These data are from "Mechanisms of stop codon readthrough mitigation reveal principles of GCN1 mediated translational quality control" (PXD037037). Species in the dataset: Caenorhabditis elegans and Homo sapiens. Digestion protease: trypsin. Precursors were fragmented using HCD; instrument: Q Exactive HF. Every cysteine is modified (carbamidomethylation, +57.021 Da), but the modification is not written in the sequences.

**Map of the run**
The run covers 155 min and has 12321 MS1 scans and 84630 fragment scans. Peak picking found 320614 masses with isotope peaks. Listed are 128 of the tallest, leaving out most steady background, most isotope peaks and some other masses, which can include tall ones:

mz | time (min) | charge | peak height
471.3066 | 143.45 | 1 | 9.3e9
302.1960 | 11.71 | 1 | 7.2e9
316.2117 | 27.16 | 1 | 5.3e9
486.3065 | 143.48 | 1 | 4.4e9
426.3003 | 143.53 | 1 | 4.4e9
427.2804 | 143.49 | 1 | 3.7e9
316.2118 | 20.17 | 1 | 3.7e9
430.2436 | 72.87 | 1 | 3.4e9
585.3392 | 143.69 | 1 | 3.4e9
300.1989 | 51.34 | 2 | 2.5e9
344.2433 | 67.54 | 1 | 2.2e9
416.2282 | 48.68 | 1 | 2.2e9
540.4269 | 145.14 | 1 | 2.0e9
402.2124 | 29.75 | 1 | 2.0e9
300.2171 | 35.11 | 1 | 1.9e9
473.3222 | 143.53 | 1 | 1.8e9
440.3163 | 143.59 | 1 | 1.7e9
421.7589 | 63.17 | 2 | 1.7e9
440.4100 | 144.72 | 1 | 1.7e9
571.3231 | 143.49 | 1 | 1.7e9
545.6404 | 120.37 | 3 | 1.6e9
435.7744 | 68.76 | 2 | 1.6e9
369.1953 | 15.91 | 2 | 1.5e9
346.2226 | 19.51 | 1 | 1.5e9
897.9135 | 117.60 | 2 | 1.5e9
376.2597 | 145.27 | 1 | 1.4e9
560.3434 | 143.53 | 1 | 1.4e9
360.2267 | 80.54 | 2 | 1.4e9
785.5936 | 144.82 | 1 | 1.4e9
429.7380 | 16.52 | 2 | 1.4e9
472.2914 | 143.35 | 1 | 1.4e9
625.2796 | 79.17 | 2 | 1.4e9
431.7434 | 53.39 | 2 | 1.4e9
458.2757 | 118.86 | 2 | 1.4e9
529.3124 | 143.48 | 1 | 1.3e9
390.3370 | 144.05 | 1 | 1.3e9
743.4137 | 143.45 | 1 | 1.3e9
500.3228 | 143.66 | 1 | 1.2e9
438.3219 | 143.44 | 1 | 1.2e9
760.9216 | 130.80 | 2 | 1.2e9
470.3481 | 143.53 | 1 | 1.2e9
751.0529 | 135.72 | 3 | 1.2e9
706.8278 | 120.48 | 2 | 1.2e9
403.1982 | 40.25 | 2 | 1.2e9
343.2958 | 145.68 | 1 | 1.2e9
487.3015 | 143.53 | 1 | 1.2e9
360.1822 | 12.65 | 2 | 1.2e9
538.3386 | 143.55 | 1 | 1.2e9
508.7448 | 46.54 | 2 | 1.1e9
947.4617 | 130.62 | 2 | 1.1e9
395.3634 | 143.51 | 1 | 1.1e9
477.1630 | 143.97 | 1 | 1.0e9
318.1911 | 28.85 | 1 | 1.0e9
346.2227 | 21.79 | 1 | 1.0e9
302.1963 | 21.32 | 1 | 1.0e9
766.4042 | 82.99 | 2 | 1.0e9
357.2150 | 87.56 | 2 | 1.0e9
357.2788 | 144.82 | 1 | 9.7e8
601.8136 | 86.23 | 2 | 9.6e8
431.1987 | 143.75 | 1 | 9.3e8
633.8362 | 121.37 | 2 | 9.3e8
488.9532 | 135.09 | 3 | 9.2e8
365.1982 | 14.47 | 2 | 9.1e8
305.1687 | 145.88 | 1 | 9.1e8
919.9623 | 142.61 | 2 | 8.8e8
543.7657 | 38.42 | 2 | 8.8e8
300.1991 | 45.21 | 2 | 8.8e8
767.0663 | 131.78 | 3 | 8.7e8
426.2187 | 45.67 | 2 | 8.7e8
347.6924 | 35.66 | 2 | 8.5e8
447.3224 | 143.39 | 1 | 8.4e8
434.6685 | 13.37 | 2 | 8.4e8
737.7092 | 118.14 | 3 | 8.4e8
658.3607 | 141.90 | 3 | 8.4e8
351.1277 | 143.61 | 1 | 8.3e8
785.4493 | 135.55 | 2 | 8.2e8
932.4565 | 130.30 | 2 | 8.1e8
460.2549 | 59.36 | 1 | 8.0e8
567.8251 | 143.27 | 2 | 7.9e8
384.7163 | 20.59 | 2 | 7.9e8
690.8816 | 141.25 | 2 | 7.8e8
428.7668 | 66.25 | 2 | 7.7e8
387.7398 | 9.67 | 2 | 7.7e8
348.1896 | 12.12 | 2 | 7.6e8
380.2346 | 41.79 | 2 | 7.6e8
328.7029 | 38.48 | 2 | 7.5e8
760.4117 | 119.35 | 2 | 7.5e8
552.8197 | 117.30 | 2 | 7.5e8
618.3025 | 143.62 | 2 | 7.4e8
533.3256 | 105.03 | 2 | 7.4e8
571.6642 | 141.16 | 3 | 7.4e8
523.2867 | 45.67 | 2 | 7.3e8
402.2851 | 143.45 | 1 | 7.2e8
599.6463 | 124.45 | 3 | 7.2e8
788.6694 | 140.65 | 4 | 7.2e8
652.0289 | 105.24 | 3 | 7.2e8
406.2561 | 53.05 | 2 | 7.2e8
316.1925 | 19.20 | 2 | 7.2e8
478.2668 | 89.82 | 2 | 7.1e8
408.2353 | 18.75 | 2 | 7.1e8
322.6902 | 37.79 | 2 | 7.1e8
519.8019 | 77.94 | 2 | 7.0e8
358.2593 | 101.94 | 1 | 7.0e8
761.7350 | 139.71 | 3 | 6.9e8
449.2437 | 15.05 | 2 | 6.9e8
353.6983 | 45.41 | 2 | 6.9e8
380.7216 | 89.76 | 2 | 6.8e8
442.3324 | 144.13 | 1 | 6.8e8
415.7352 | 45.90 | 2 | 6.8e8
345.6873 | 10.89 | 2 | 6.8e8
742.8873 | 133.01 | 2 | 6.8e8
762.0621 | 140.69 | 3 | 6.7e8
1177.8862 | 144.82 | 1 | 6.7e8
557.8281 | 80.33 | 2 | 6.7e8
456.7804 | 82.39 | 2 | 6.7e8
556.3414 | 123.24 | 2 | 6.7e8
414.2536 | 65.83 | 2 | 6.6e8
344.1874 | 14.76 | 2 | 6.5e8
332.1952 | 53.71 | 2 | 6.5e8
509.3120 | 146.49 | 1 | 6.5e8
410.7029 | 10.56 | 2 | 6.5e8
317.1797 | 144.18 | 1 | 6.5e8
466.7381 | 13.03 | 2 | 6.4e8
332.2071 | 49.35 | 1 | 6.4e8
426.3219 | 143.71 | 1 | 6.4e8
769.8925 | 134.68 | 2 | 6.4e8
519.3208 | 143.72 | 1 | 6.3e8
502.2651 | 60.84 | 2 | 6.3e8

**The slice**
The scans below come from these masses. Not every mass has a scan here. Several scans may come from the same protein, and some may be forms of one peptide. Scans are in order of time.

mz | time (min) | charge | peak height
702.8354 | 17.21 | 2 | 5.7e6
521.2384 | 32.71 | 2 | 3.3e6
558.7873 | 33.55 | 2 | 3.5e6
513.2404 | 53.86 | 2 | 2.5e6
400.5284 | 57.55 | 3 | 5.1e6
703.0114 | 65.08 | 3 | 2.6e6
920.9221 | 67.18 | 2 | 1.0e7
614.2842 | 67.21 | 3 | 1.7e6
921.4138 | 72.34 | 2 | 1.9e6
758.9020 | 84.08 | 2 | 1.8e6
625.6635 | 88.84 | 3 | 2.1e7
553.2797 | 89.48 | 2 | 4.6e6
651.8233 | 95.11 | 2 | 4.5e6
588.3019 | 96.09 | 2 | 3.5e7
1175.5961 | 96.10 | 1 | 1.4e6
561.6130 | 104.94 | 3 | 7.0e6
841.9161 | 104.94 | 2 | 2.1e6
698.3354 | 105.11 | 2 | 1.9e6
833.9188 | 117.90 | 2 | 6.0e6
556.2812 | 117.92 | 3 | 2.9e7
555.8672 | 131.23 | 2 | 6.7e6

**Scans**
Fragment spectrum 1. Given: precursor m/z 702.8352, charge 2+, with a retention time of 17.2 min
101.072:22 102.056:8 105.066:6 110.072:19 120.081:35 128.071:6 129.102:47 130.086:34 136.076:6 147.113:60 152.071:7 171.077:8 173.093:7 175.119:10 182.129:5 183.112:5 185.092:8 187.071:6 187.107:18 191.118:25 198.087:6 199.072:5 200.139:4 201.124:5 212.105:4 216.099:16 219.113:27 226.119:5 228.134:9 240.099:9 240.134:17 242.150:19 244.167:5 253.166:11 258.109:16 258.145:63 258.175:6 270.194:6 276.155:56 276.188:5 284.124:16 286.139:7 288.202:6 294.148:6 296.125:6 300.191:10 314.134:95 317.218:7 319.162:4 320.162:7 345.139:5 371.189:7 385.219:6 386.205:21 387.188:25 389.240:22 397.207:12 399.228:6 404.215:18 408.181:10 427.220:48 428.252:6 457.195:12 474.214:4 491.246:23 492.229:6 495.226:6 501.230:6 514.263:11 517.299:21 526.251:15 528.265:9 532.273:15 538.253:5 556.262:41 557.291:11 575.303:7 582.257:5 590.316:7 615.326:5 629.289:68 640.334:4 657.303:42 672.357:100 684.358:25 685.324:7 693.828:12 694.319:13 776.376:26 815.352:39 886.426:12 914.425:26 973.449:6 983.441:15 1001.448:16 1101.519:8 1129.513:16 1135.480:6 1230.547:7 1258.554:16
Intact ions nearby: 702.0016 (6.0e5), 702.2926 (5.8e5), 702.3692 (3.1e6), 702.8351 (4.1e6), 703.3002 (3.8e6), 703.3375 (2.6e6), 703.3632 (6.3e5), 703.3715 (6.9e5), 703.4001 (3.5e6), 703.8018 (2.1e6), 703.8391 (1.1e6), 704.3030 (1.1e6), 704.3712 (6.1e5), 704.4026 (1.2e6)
Identified fragments: 147.113: y1 +K; 276.155: y2 +E; 404.215: y3 +Q; 491.246: y4 +S; 590.316: y5 +V; 776.376: y7 +GE; 1135.480: y10 +DEN[+0.9840]; 270.194: b2 +IR; 385.219: b3 +D; 514.263: b4 +E; 629.289: b5 +N[+0.9840]; 815.352: b7 +GE; 408.181: b7 2+; 914.425: b8 +V; 1001.448: b9 +S; 501.230: b9 2+; 1129.513: b10 +Q; 1258.554: b11 +E; 129.102: y1-H2O; 130.086: y1-NH3; 258.145: y2-H2O; 386.205: y3-H2O; 387.188: y3-NH3; 474.214: y4-NH3; 253.166: b2-NH3; 983.441: b9-H2O; 492.229: b9-H2O 2+; 556.262: b10-H2O 2+; 886.426: a8; 1101.519: a10; 693.828: prec-H2O 2+; 694.319: prec-NH3 2+; 286.139: GEV internal; 345.139: SQE internal; 101.072: imm Q; 102.056: imm E
Proposed sequence: IRDEN[+0.9840]GEVSQEK - very strong

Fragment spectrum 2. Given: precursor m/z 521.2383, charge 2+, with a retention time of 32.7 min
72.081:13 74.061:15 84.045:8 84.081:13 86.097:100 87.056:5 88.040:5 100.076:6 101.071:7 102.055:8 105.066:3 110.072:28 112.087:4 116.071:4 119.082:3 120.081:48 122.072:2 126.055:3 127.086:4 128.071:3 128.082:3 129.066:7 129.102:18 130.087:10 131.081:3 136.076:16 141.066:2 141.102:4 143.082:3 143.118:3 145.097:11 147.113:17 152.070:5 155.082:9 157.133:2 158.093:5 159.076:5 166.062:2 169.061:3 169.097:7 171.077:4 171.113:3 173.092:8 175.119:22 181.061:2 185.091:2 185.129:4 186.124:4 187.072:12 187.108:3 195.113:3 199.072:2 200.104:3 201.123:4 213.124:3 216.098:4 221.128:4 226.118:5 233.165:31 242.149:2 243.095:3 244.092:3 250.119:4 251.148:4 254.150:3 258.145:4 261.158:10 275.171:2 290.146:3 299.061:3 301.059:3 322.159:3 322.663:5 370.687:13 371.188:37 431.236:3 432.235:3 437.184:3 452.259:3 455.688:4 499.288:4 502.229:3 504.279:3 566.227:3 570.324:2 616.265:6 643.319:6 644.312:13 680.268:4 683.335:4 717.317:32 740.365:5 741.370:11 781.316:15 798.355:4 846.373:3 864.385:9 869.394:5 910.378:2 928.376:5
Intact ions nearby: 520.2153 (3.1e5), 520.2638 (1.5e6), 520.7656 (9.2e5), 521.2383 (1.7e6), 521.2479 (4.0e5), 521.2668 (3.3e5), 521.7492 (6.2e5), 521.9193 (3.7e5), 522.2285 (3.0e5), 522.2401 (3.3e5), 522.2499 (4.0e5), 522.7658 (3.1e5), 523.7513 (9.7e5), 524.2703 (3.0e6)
Identified fragments: 175.119: y1 +R; 290.146: y2 +D; 437.184: y3 +M[+15.9949]; 566.227: y4 +E; 680.268: y5 +N; 781.316: y6 +T; 928.376: y7 +F; 261.158: b2 +IF; 158.093: y1-NH3; 502.229: y4-CH4SO; 616.265: y5-CH4SO; 717.317: y6-CH4SO; 864.385: y7-CH4SO; 910.378: y7-H2O; 455.688: y7-H2O 2+; 233.165: a2; 74.061: imm T; 84.045: imm E-H2O; 86.097: imm L/I; 87.056: imm N; 88.040: imm D; 102.055: imm E; 112.087: imm R-NH3; 120.081: imm F
Proposed sequence: IFTNEM[+15.9949]DR - very strong

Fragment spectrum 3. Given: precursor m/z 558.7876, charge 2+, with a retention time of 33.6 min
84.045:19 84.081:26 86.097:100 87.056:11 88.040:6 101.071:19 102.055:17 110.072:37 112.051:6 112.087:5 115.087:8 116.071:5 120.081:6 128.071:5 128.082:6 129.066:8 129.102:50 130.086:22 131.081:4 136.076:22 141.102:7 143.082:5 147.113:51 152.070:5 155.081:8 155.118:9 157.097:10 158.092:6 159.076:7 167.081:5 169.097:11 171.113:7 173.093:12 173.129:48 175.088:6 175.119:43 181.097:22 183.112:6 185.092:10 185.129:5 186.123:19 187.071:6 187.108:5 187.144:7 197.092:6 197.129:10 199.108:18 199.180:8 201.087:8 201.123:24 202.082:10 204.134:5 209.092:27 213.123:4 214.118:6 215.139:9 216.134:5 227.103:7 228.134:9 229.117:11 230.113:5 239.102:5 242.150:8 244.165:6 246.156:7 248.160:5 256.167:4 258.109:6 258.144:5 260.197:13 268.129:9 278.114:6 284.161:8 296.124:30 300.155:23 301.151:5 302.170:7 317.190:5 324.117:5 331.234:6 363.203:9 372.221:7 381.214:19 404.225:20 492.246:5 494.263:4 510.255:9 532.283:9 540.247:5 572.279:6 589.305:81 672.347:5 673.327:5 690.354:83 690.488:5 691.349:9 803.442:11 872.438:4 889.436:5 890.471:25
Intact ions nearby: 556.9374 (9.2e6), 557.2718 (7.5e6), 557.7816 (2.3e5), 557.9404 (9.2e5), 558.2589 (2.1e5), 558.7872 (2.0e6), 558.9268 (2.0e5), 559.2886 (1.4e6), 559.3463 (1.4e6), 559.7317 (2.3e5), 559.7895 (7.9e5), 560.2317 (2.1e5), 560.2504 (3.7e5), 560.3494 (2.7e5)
Identified fragments: 175.119: y1 +R; 246.156: y2 +A; 317.190: y3 +A; 404.225: y4 +S; 532.283: y5 +Q; 589.305: y6 +G; 690.354: y7 +T; 803.442: y8 +L; 890.471: y9 +S; 494.263: y10 2+ +P; 227.103: b2 +EP; 158.092: y1-NH3; 572.279: y6-NH3; 672.347: y7-H2O; 673.327: y7-NH3; 209.092: b2-H2O; 296.124: b3-H2O; 510.255: b5-H2O; 102.055: a1; 199.108: a2; 230.113: SAA internal; 284.161: SLT-H2O internal; 302.170: SLT internal; 84.045: imm E-H2O; 86.097: imm L/I; 101.071: imm Q; 112.087: imm R-NH3
Proposed sequence: EPSLTGQSAAR - very strong

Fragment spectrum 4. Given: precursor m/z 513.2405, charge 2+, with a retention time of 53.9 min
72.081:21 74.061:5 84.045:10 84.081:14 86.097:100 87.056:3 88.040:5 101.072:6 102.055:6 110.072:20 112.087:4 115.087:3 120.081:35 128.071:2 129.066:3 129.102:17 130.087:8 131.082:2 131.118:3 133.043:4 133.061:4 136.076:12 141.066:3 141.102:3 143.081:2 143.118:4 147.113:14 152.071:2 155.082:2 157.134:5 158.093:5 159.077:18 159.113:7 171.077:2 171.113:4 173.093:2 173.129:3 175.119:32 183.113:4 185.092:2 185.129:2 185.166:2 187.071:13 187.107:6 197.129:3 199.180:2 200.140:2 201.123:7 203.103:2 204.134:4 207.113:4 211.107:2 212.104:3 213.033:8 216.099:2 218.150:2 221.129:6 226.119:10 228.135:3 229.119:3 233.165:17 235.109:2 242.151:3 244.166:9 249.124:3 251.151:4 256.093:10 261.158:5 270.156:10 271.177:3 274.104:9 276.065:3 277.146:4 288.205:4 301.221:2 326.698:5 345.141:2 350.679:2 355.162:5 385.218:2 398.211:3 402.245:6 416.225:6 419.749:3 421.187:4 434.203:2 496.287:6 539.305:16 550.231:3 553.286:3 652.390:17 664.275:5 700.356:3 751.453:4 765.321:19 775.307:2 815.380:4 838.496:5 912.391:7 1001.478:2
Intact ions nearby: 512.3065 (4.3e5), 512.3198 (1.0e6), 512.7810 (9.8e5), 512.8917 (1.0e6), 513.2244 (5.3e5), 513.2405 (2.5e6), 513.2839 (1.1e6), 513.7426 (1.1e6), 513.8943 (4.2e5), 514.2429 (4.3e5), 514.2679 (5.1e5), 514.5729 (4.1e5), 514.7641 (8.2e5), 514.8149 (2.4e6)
Compared with scan 2, the neutral mass is about 16.00 Da lighter. Shared peaks include scan 2's b2 and y1. Shifted by that mass: scan 2's y3 to 421.187, y4 to 550.231, y5 to 664.275, y6 to 765.321, y7 to 912.391.
Identified fragments: 175.119: y1 +R; 421.187: y3 +MD; 550.231: y4 +E; 664.275: y5 +N; 765.321: y6 +T; 912.391: y7 +F; 261.158: b2 +IF; 158.093: y1-NH3; 233.165: a2; 345.141: TNE internal; 74.061: imm T; 84.045: imm E-H2O; 86.097: imm L/I; 87.056: imm N; 88.040: imm D; 102.055: imm E; 112.087: imm R-NH3; 120.081: imm F
Proposed sequence: IFTNEMDR - very strong

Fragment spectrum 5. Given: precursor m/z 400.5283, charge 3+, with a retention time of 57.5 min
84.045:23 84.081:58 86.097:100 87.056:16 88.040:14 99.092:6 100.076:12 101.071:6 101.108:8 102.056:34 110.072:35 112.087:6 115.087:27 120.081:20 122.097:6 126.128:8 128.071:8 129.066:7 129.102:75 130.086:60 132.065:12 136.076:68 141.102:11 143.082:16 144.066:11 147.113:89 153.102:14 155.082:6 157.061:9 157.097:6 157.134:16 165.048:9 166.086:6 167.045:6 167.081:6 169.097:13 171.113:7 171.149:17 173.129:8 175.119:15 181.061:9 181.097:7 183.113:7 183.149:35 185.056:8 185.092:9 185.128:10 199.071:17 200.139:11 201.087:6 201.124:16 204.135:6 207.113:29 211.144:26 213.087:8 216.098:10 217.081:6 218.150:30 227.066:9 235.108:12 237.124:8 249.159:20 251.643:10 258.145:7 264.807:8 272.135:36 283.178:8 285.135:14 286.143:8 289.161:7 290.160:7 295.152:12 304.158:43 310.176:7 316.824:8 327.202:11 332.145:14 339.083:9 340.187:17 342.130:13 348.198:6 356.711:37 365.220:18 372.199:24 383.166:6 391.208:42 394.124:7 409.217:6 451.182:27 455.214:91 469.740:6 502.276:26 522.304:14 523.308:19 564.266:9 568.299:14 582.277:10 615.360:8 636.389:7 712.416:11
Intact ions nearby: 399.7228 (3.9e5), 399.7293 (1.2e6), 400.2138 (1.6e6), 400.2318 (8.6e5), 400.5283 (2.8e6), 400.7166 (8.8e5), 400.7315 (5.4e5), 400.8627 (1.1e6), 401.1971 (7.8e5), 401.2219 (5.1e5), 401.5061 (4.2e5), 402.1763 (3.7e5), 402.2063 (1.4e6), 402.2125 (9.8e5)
Identified fragments: 147.113: y1 +K; 218.150: y2 +A; 365.220: y3 +F; 183.113: y3 2+; 502.276: y4 +H; 251.643: y4 2+; 615.360: y5 +I; 712.416: y6 +P; 356.711: y6 2+; 129.102: y1-H2O; 130.086: y1-NH3; 200.139: y2-H2O; 201.124: y2-NH3; 348.198: y3-NH3; 469.740: y8-H2O 2+; 227.066: b2-NH3; 87.056: a1; 216.098: a2; 342.130: EDP internal; 455.214: EDPI internal; 84.045: imm E-H2O; 84.081: imm K-NH3; 86.097: imm L/I; 88.040: imm D; 101.108: imm K; 102.056: imm E; 110.072: imm H; 120.081: imm F
Proposed sequence: NEEDPIHFAK - very strong

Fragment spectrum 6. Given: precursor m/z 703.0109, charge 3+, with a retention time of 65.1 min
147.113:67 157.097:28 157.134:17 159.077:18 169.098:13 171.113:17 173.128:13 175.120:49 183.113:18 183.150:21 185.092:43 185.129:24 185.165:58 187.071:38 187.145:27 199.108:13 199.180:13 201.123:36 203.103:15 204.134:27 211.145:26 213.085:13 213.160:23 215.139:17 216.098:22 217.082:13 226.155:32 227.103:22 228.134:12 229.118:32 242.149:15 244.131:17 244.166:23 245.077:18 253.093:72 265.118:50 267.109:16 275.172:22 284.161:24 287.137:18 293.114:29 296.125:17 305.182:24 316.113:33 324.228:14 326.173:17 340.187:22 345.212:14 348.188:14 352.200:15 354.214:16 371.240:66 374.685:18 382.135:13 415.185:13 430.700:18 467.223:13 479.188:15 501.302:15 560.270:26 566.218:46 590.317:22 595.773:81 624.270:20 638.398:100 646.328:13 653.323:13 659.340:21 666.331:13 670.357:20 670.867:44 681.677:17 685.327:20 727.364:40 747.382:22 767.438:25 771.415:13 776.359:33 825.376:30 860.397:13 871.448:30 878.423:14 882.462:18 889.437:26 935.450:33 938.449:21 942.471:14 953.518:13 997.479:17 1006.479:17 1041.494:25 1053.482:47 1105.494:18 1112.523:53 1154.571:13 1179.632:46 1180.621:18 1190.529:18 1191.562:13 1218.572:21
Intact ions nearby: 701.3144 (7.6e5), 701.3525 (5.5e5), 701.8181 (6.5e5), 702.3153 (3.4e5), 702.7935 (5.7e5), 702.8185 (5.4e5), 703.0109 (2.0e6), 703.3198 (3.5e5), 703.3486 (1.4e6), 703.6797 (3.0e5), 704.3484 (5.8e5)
Identified fragments: 147.113: y1 +K; 204.134: y2 +G; 348.188: y4 +GS; 624.270: y6 +M[+15.9949]E; 860.397: y8 +HV; 430.700: y8 2+; 1105.494: y11 +SGT; 1218.572: y12 +L; 666.331: y13 2+ +I; 771.415: y15 2+ +PI; 185.092: b2 +SP; 566.218: b5 +EHD; 776.359: b7 +PI; 889.437: b8 +I; 560.270: y6-CH4SO; 659.340: y7-CH4SO; 1041.494: y11-CH4SO; 296.125: b3-H2O; 157.097: a2; 681.677: prec-CH4SO 3+
Proposed sequence: SPEHDPIILSGTHVM[+15.9949]EGSGK - very strong

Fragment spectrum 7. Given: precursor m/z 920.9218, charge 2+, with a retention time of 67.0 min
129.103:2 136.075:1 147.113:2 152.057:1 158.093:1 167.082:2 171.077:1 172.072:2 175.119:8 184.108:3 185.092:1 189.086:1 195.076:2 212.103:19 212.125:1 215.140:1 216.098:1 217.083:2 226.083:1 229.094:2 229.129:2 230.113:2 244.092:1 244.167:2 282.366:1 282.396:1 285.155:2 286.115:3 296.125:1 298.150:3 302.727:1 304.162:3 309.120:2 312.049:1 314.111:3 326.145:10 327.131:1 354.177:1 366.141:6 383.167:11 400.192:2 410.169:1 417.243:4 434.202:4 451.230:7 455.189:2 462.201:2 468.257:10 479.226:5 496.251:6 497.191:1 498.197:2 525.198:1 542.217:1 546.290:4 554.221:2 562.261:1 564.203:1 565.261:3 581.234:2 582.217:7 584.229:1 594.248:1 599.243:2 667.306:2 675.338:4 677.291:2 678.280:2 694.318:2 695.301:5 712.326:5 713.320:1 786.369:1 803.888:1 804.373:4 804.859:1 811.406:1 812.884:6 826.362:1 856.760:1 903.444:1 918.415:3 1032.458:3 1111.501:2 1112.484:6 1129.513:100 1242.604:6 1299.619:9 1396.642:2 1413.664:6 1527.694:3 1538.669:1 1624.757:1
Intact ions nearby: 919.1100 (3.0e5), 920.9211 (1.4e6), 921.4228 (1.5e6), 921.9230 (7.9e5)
Identified fragments: 175.119: y1 +R; 304.162: y2 +E; 417.243: y3 +L; 546.290: y4 +E; 675.338: y5 +E; 804.373: y6 +E; 918.415: y7 +N; 1032.458: y8 +N; 1129.513: y9 +P; 565.261: y9 2+; 1242.604: y10 +L; 1299.619: y11 +G; 1413.664: y12 +N; 1527.694: y13 +N; 1624.757: y14 +P; 812.884: y14 2+; 217.083: b2 +TD; 542.217: b5 +PNN; 599.243: b6 +G; 712.326: b7 +L; 158.093: y1-NH3; 786.369: y6-H2O; 1111.501: y9-H2O; 1112.484: y9-NH3; 1396.642: y12-NH3; 296.125: b3-H2O; 410.169: b4-H2O; 525.198: b5-NH3; 581.234: b6-H2O; 582.217: b6-NH3; 694.318: b7-H2O; 695.301: b7-NH3; 189.086: a2; 172.072: NG internal; 184.108: PN-CO internal; 212.103: PN internal; 216.098: NE-CO internal; 226.083: NE-H2O internal; 229.094: NN internal; 244.092: NE internal; 285.155: NGL internal; 286.115: NNG internal; 326.145: PNN internal; 327.131: DPN internal; 383.167: PNNG internal; 455.189: PNNE internal; 496.251: PNNGL internal; 584.229: PNNEE internal
Proposed sequence: TDPNNGLPNNEEELER - very strong

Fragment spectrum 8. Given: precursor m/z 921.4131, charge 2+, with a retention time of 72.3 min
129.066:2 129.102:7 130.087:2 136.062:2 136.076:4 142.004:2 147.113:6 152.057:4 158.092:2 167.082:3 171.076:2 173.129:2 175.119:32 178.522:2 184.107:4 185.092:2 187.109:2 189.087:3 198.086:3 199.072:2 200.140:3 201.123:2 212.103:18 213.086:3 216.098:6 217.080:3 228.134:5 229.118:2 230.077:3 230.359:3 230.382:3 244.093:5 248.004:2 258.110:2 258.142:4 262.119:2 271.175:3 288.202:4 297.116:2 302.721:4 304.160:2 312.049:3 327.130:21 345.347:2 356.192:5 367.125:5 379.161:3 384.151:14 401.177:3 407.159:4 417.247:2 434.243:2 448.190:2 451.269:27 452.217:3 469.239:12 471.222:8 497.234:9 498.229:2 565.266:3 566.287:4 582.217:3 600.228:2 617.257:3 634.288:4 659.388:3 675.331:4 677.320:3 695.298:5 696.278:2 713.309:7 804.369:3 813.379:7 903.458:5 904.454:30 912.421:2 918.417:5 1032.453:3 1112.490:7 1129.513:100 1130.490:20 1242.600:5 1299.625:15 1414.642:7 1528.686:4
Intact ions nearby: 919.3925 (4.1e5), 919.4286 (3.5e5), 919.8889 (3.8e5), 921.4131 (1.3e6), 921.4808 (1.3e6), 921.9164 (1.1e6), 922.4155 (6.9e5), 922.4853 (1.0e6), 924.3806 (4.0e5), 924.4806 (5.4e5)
Compared with scan 7, this peptide measures about 0.98 Da heavier. Shared peaks include scan 7's y5, y6, y7, y8, y9, y9 2+, y10 and y11. Shifted by that mass, divided by the ion's charge: scan 7's b6 to 600.228, b7 to 713.309, y12 to 1414.642, y13 to 1528.686, y14 2+ to 813.379.
Identified fragments: 175.119: y1 +R; 304.160: y2 +E; 417.247: y3 +L; 675.331: y5 +EE; 804.369: y6 +E; 918.417: y7 +N; 1032.453: y8 +N; 1129.513: y9 +P; 565.266: y9 2+; 1242.600: y10 +L; 1299.625: y11 +G; 1414.642: y12 +N[+0.9840]; 1528.686: y13 +N; 813.379: y14 2+ +P; 217.080: b2 +TD; 600.228: b6; 713.309: b7 +L; 158.092: y1-NH3; 1112.490: y9-NH3; 199.072: b2-H2O; 582.217: b6-H2O; 695.298: b7-H2O; 696.278: b7-NH3; 189.087: a2; 912.421: prec-H2O 2+; 184.107: PN-CO internal; 185.092: DP-CO internal; 212.103: PN internal; 213.086: DP internal; 216.098: NE-CO internal; 230.077: NN[+0.9840] internal; 244.093: NE internal; 327.130: DPN internal; 384.151: PNN[+0.9840]G internal; 497.234: PNN[+0.9840]GL internal
Proposed sequence: TDPNN[+0.9840]GLPNNEEELER - very strong

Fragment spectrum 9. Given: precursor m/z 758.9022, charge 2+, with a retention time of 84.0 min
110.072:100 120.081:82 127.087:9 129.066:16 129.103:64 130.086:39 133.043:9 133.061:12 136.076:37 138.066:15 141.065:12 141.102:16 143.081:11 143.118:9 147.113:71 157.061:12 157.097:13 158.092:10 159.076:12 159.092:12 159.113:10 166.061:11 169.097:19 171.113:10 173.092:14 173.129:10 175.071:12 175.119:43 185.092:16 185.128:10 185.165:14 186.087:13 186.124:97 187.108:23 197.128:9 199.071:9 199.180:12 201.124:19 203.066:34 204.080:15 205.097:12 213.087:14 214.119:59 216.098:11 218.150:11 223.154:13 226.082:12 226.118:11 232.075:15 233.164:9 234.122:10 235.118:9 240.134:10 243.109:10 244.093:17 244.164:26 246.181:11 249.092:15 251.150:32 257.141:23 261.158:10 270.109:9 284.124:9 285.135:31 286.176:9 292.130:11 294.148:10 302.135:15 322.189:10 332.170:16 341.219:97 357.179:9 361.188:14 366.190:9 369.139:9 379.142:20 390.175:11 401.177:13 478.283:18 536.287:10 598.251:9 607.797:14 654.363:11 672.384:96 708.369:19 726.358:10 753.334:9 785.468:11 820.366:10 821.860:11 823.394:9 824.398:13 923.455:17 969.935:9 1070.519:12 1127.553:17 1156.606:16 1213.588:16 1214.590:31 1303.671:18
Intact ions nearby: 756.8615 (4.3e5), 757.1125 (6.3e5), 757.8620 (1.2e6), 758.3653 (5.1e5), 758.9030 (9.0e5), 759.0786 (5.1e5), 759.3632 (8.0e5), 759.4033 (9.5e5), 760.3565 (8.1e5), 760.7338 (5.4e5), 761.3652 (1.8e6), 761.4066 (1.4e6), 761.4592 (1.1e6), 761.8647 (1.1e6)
Identified fragments: 147.113: y1 +K; 244.164: y2 +P; 341.219: y3 +P; 478.283: y4 +H; 672.384: y6 +PP; 785.468: y7 +I; 1156.606: y11; 1303.671: y12 +F; 214.119: b2 +NV; 361.188: b3 +F; 129.103: y1-H2O; 130.086: y1-NH3; 186.124: a2; 243.109: GAN internal; 332.170: PPH internal; 357.179: NEI internal; 390.175: FGAN internal; 110.072: imm H; 120.081: imm F
Proposed sequence: NVFGANEIPPHPPK - very strong

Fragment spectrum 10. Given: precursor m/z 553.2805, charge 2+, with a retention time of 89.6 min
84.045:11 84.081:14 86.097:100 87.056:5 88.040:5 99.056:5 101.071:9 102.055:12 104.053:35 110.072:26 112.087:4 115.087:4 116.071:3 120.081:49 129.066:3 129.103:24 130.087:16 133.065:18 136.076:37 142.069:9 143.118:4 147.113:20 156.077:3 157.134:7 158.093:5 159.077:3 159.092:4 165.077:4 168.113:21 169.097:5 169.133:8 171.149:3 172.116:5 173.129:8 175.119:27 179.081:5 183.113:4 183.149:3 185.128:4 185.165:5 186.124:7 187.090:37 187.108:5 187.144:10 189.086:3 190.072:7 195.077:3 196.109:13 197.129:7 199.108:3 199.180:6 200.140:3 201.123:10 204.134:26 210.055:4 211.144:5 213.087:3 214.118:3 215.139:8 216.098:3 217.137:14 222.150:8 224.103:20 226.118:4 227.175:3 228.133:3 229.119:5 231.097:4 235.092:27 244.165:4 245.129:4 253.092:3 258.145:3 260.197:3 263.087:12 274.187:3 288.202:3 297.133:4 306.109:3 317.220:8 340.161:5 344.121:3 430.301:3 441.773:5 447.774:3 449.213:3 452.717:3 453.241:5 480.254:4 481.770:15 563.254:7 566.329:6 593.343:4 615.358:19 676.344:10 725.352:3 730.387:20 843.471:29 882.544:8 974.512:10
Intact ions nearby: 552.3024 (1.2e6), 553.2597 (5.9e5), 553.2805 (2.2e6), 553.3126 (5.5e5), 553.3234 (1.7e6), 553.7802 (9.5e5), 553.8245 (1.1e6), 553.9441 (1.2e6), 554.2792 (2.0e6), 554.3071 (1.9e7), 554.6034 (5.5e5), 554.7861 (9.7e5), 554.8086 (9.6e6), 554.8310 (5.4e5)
Identified fragments: 175.119: y1 +R; 274.187: y2 +V; 615.358: y5 +NNL; 730.387: y6 +D; 843.471: y7 +L; 974.512: y8 +M; 263.087: b2 +MM; 158.093: y1-NH3; 235.092: a2; 344.121: DNN internal; 86.097: imm L/I; 87.056: imm N; 88.040: imm D; 104.053: imm M; 112.087: imm R-NH3
Proposed sequence: MMLDNNLVR - very strong

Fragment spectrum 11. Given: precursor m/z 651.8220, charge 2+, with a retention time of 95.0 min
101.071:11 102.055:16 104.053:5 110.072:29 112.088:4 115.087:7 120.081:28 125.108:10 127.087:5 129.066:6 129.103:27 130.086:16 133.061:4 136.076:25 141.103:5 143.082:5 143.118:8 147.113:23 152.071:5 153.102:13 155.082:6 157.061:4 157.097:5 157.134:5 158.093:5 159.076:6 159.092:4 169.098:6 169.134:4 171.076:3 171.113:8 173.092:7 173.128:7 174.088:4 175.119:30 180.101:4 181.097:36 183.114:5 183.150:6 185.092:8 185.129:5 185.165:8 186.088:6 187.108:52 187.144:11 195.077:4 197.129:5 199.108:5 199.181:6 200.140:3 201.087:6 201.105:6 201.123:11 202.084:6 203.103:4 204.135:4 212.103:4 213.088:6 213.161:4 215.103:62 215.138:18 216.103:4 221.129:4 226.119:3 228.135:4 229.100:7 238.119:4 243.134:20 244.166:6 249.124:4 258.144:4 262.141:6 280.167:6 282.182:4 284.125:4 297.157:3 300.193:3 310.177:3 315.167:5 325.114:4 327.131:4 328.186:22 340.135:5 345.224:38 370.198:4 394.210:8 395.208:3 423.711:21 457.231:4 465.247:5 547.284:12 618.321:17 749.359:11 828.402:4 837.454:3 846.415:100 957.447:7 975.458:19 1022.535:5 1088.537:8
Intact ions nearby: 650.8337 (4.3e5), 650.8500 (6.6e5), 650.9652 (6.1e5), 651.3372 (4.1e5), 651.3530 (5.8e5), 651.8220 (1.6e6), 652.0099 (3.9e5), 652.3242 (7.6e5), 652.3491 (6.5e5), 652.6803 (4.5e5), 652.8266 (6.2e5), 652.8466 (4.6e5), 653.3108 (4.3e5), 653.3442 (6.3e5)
Identified fragments: 175.119: y1 +R; 345.224: y3 +GL; 547.284: y5 +SD; 618.321: y6 +A; 749.359: y7 +M; 846.415: y8 +P; 423.711: y8 2+; 975.458: y9 +E; 1088.537: y10 +I; 215.103: b2 +DV; 328.186: b3 +I; 457.231: b4 +E; 158.093: y1-NH3; 828.402: y8-H2O; 957.447: y9-H2O; 310.177: b3-H2O; 187.108: a2; 300.193: a3; 143.118: GL-CO internal; 159.076: AS internal; 171.113: GL internal; 185.165: VI-CO internal; 201.105: PM-CO internal; 213.161: VI internal; 215.138: IE-CO internal; 229.100: PM internal; 243.134: IE internal; 102.055: imm E; 104.053: imm M; 112.088: imm R-NH3
Proposed sequence: DVIEPMASDGLR - very strong

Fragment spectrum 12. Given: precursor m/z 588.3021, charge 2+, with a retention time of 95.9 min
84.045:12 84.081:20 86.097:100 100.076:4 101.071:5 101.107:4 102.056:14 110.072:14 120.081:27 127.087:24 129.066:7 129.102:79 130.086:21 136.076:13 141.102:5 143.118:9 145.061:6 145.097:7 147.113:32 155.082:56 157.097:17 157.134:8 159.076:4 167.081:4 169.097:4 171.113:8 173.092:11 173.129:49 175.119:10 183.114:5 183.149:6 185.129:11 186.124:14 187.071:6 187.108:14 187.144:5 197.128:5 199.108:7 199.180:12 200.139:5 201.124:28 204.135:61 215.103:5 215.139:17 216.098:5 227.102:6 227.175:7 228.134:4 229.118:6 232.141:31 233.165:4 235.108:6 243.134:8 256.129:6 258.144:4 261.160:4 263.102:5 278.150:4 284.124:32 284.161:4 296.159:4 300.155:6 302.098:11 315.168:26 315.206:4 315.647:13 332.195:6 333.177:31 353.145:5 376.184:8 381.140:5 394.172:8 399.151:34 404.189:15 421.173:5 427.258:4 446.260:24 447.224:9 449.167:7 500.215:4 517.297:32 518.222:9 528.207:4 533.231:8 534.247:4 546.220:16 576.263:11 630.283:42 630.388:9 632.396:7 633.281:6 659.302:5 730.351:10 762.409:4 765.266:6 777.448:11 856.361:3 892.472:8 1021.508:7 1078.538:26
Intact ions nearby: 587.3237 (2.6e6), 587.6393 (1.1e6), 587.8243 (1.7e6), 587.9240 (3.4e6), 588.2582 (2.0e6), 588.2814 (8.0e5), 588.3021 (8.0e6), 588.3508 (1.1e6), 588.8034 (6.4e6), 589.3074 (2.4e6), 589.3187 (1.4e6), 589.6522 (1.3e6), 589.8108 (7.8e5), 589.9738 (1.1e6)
Identified fragments: 147.113: y1 +K; 204.135: y2 +G; 333.177: y3 +E; 446.260: y4 +L; 517.297: y5 +A; 630.388: y6 +I; 777.448: y7 +F; 892.472: y8 +D; 1078.538: y10 +GE; 155.082: b2 +PG; 284.124: b3 +E; 399.151: b4 +D; 546.220: b5 +F; 659.302: b6 +I; 129.102: y1-H2O; 130.086: y1-NH3; 186.124: y2-H2O; 187.108: y2-NH3; 315.168: y3-H2O; 381.140: b4-H2O; 528.207: b5-H2O; 127.087: a2; 256.129: a3; 518.222: a5; 157.134: IA-CO internal; 159.076: GE-CO internal; 185.129: IA internal; 187.071: GE internal; 215.139: LE-CO internal; 233.165: FI-CO internal; 235.108: DF-CO internal; 243.134: LE internal; 261.160: FI internal; 263.102: DF internal; 300.155: LEG internal; 302.098: GED internal; 332.195: FIA internal; 376.184: DFI internal; 427.258: IALE internal; 447.224: DFIA internal; 449.167: GEDF internal; 84.045: imm E-H2O; 84.081: imm K-NH3; 86.097: imm L/I; 101.107: imm K; 102.056: imm E; 120.081: imm F
Proposed sequence: PGEDFIALEGK - strong / PGEDFLALEGK - very weak
These differ only by I and L, which have the same mass.

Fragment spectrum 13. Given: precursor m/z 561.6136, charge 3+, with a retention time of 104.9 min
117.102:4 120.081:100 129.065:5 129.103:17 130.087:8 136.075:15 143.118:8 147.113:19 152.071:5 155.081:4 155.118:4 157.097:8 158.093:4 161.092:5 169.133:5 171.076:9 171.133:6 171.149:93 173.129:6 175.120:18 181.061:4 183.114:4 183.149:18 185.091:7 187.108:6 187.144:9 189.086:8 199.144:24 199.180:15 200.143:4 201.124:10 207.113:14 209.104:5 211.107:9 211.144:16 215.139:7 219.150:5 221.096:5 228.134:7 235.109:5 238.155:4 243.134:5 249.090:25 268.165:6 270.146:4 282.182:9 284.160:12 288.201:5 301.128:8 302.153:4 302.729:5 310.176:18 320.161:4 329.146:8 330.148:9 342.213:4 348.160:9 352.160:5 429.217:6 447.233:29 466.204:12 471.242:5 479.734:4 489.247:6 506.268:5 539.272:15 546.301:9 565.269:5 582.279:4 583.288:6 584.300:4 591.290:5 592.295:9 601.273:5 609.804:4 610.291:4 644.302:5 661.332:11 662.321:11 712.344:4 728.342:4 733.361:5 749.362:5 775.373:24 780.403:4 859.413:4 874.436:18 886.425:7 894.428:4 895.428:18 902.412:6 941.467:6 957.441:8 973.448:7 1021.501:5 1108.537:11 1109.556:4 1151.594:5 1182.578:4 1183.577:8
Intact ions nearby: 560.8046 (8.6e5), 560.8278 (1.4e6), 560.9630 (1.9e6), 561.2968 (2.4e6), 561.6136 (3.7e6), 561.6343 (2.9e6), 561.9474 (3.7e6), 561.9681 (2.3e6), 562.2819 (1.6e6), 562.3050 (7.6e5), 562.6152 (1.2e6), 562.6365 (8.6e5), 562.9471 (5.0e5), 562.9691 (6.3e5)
Identified fragments: 147.113: y1 +K; 310.176: y2 +Y; 546.301: y4 +VH; 661.332: y5 +D; 775.373: y6 +N; 874.436: y7 +V; 1021.501: y8 +F; 1108.537: y9 +S; 249.090: b2 +M[+15.9949]T; 348.160: b3 +V; 447.233: b4 +V; 662.321: b6 +QS; 129.103: y1-H2O; 130.087: y1-NH3; 609.804: y10-H2O 2+; 610.291: y10-NH3 2+; 185.091: b2-CH4SO; 284.160: b3-CH4SO; 330.148: b3-H2O; 429.217: b4-H2O; 644.302: b6-H2O; 221.096: a2; 320.161: a3; 329.146: VND internal; 352.160: DVH internal; 466.204: NDVH internal; 120.081: imm F; 136.075: imm Y
Proposed sequence: M[+15.9949]TVVQSFVNDVHYK - very strong

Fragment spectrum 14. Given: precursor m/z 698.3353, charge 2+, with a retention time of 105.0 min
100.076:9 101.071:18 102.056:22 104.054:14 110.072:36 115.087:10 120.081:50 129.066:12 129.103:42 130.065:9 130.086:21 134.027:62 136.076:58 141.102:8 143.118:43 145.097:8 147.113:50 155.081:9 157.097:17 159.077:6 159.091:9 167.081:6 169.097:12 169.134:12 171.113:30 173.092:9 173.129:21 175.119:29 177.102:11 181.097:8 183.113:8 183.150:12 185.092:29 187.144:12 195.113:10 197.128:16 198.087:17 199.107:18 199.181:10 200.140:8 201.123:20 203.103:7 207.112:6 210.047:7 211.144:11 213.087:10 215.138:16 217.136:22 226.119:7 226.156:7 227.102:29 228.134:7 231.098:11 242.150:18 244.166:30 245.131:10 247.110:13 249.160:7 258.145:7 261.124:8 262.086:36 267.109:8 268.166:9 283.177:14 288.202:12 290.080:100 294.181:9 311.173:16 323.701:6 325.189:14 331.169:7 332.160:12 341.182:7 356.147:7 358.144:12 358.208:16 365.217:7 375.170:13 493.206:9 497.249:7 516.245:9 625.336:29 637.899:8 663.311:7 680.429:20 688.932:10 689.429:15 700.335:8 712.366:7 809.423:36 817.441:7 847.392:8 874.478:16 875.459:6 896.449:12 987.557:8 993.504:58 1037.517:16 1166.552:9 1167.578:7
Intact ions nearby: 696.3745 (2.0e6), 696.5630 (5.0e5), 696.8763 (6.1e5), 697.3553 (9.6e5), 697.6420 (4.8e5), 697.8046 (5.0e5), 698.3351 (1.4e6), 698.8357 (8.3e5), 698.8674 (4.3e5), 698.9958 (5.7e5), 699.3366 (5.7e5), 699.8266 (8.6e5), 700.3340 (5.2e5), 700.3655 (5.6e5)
Identified fragments: 175.119: y1 +R; 288.202: y2 +L; 817.441: y7; 874.478: y8 +G; 1037.517: y9 +Y; 1166.552: y10 +E; 358.144: b3 +MPE; 102.056: imm E; 104.054: imm M; 136.076: imm Y
Proposed sequence: MPEYGASLEELR picked at isotope +1 - weak

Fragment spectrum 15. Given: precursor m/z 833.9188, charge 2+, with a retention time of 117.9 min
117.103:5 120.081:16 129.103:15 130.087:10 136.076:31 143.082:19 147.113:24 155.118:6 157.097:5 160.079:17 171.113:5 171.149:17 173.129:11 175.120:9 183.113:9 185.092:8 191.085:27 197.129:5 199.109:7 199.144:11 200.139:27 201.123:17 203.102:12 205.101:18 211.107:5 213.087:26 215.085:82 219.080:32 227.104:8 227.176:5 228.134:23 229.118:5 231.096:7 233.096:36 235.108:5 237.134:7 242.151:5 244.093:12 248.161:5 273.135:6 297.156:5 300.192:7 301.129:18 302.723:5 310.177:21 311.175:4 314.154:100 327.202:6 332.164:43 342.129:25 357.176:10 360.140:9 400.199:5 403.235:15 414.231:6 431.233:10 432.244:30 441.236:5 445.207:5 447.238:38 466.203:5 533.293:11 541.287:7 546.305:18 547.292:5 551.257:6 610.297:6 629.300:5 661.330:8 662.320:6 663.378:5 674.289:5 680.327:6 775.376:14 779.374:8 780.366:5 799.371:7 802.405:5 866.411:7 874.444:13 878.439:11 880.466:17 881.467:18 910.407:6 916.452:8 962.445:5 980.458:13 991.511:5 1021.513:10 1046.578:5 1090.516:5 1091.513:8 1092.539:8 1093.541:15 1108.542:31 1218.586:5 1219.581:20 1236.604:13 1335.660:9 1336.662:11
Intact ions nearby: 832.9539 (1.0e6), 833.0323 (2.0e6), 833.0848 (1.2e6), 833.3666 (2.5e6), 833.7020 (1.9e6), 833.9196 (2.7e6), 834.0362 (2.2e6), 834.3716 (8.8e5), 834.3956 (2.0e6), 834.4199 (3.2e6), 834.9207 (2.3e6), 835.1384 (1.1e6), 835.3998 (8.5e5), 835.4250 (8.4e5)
Relative to scan 13, this peptide measures about 16.00 Da lighter. Shared peaks include that scan's y1, y2, y4, y5, y6, y7, y8 and y9. Shifted by that mass: scan 13's b2 to 233.096, b3 to 332.164, b4 to 431.233.
Identified fragments: 147.113: y1 +K; 310.177: y2 +Y; 447.238: y3 +H; 546.305: y4 +V; 661.330: y5 +D; 775.376: y6 +N; 874.444: y7 +V; 1021.513: y8 +F; 1108.542: y9 +S; 1236.604: y10 +Q; 1335.660: y11 +V; 233.096: b2 +MT; 332.164: b3 +V; 431.233: b4 +V; 129.103: y1-H2O; 130.087: y1-NH3; 1091.513: y9-NH3; 1218.586: y10-H2O; 1219.581: y10-NH3; 610.297: y10-NH3 2+; 215.085: b2-H2O; 314.154: b3-H2O; 629.300: b6-NH3; 205.101: a2; 403.235: a4; 171.149: VV-CO internal; 173.129: TV-CO internal; 183.113: TV-H2O internal; 199.144: VV internal; 200.139: VQ-CO internal; 201.123: TV internal; 228.134: VQ internal; 235.108: SF internal; 237.134: VH internal; 273.135: HY-CO internal; 300.192: TVV internal; 301.129: HY internal; 327.202: VVQ internal; 400.199: VHY internal; 466.203: NDVH internal; 120.081: imm F; 136.076: imm Y; 1336.662: y11 isotope
Proposed sequence: MTVVQSFVNDVHYK - very strong
Looks chimeric with: SMIDQLNWM[+15.9949]TPSTK, charge 2, m/z 834.39; its peaks: 219.080: b2; 248.161: y2; 432.244: y4; 533.293: y5; 680.327: y6; 866.411: y7; 980.458: y8; 1093.541: y9

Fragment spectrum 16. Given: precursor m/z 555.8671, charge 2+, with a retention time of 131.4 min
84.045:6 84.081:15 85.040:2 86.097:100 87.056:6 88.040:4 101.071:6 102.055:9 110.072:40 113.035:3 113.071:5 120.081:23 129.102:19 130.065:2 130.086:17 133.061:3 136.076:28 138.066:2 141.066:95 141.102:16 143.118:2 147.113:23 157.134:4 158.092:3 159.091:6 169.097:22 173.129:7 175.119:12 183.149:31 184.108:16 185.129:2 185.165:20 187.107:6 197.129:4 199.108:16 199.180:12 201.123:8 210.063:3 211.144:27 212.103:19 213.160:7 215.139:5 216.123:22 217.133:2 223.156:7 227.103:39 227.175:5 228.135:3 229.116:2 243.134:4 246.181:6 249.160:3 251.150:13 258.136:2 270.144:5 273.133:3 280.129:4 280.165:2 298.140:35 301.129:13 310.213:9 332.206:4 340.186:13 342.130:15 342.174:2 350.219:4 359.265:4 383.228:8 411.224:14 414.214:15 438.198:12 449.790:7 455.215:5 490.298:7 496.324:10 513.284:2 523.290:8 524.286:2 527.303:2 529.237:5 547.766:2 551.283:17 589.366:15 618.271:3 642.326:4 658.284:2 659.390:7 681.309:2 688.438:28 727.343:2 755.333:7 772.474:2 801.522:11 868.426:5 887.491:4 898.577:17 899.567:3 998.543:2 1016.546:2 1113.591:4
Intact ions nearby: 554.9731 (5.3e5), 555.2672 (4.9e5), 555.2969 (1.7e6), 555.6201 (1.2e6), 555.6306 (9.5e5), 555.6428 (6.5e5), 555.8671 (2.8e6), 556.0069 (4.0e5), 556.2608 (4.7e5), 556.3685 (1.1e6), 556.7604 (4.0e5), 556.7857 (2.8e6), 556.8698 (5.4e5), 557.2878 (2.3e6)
Identified fragments: 175.119: y1 +R; 490.298: y4 +TTI; 589.366: y5 +V; 688.438: y6 +V; 801.522: y7 +L; 898.577: y8 +P; 449.790: y8 2+; 213.160: b2 +VL; 310.213: b3 +P; 158.092: y1-NH3; 185.165: a2; 86.097: imm L/I
Proposed sequence: VLPLVVTTIR - very strong

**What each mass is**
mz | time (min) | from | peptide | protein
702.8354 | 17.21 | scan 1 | IRDEN[+0.9840]GEVSQEK | mca-3
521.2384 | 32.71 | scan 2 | IFTNEM[+15.9949]DR | crn-4
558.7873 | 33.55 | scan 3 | EPSLTGQSAAR | mca-3
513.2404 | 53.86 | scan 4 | IFTNEMDR | crn-4
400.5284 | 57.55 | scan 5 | NEEDPIHFAK | crn-4
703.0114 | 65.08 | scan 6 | SPEHDPIILSGTHVM[+15.9949]EGSGK | mca-3
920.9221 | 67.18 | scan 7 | TDPNNGLPNNEEELER | mca-3
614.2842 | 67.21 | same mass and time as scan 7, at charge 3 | TDPNNGLPNNEEELER | mca-3
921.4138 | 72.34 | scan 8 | TDPNN[+0.9840]GLPNNEEELER | mca-3
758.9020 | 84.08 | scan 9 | NVFGANEIPPHPPK | mca-3
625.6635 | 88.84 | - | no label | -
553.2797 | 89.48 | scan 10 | MMLDNNLVR | mca-3
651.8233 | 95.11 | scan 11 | DVIEPMASDGLR | mca-3
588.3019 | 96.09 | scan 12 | PGEDFIALEGK | mca-3
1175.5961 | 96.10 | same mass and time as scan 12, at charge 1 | PGEDFIALEGK | mca-3
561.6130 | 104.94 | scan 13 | M[+15.9949]TVVQSFVNDVHYK | mca-3
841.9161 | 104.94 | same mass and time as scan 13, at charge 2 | M[+15.9949]TVVQSFVNDVHYK | mca-3
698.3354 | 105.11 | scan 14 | MPEYGASLEELR picked at isotope +1 (uncertain) | mca-3, if the peptide is right
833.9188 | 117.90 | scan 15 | MTVVQSFVNDVHYK | mca-3
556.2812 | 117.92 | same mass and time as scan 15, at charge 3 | MTVVQSFVNDVHYK | mca-3
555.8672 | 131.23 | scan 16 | VLPLVVTTIR | crn-4

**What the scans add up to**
- Scans 1, 3, 6, 7, 8, 9, 10, 11, 12, 13 and 15: 9 peptides of Calcium-transporting ATPase (mca-3, Q95XP6). These scans cover residues 42-57, 60-73, 223-242, 407-415, 442-455, 592-603, 695-705, 711-722 and 1118-1128 of its 1160 residues. Scan 14 may belong here too.
- Scans 2, 4, 5 and 16: 3 peptides of 3'-5' exonuclease crn-4 (crn-4, Q10905). These scans cover residues 144-151, 239-248 and 284-293 of its 298 residues.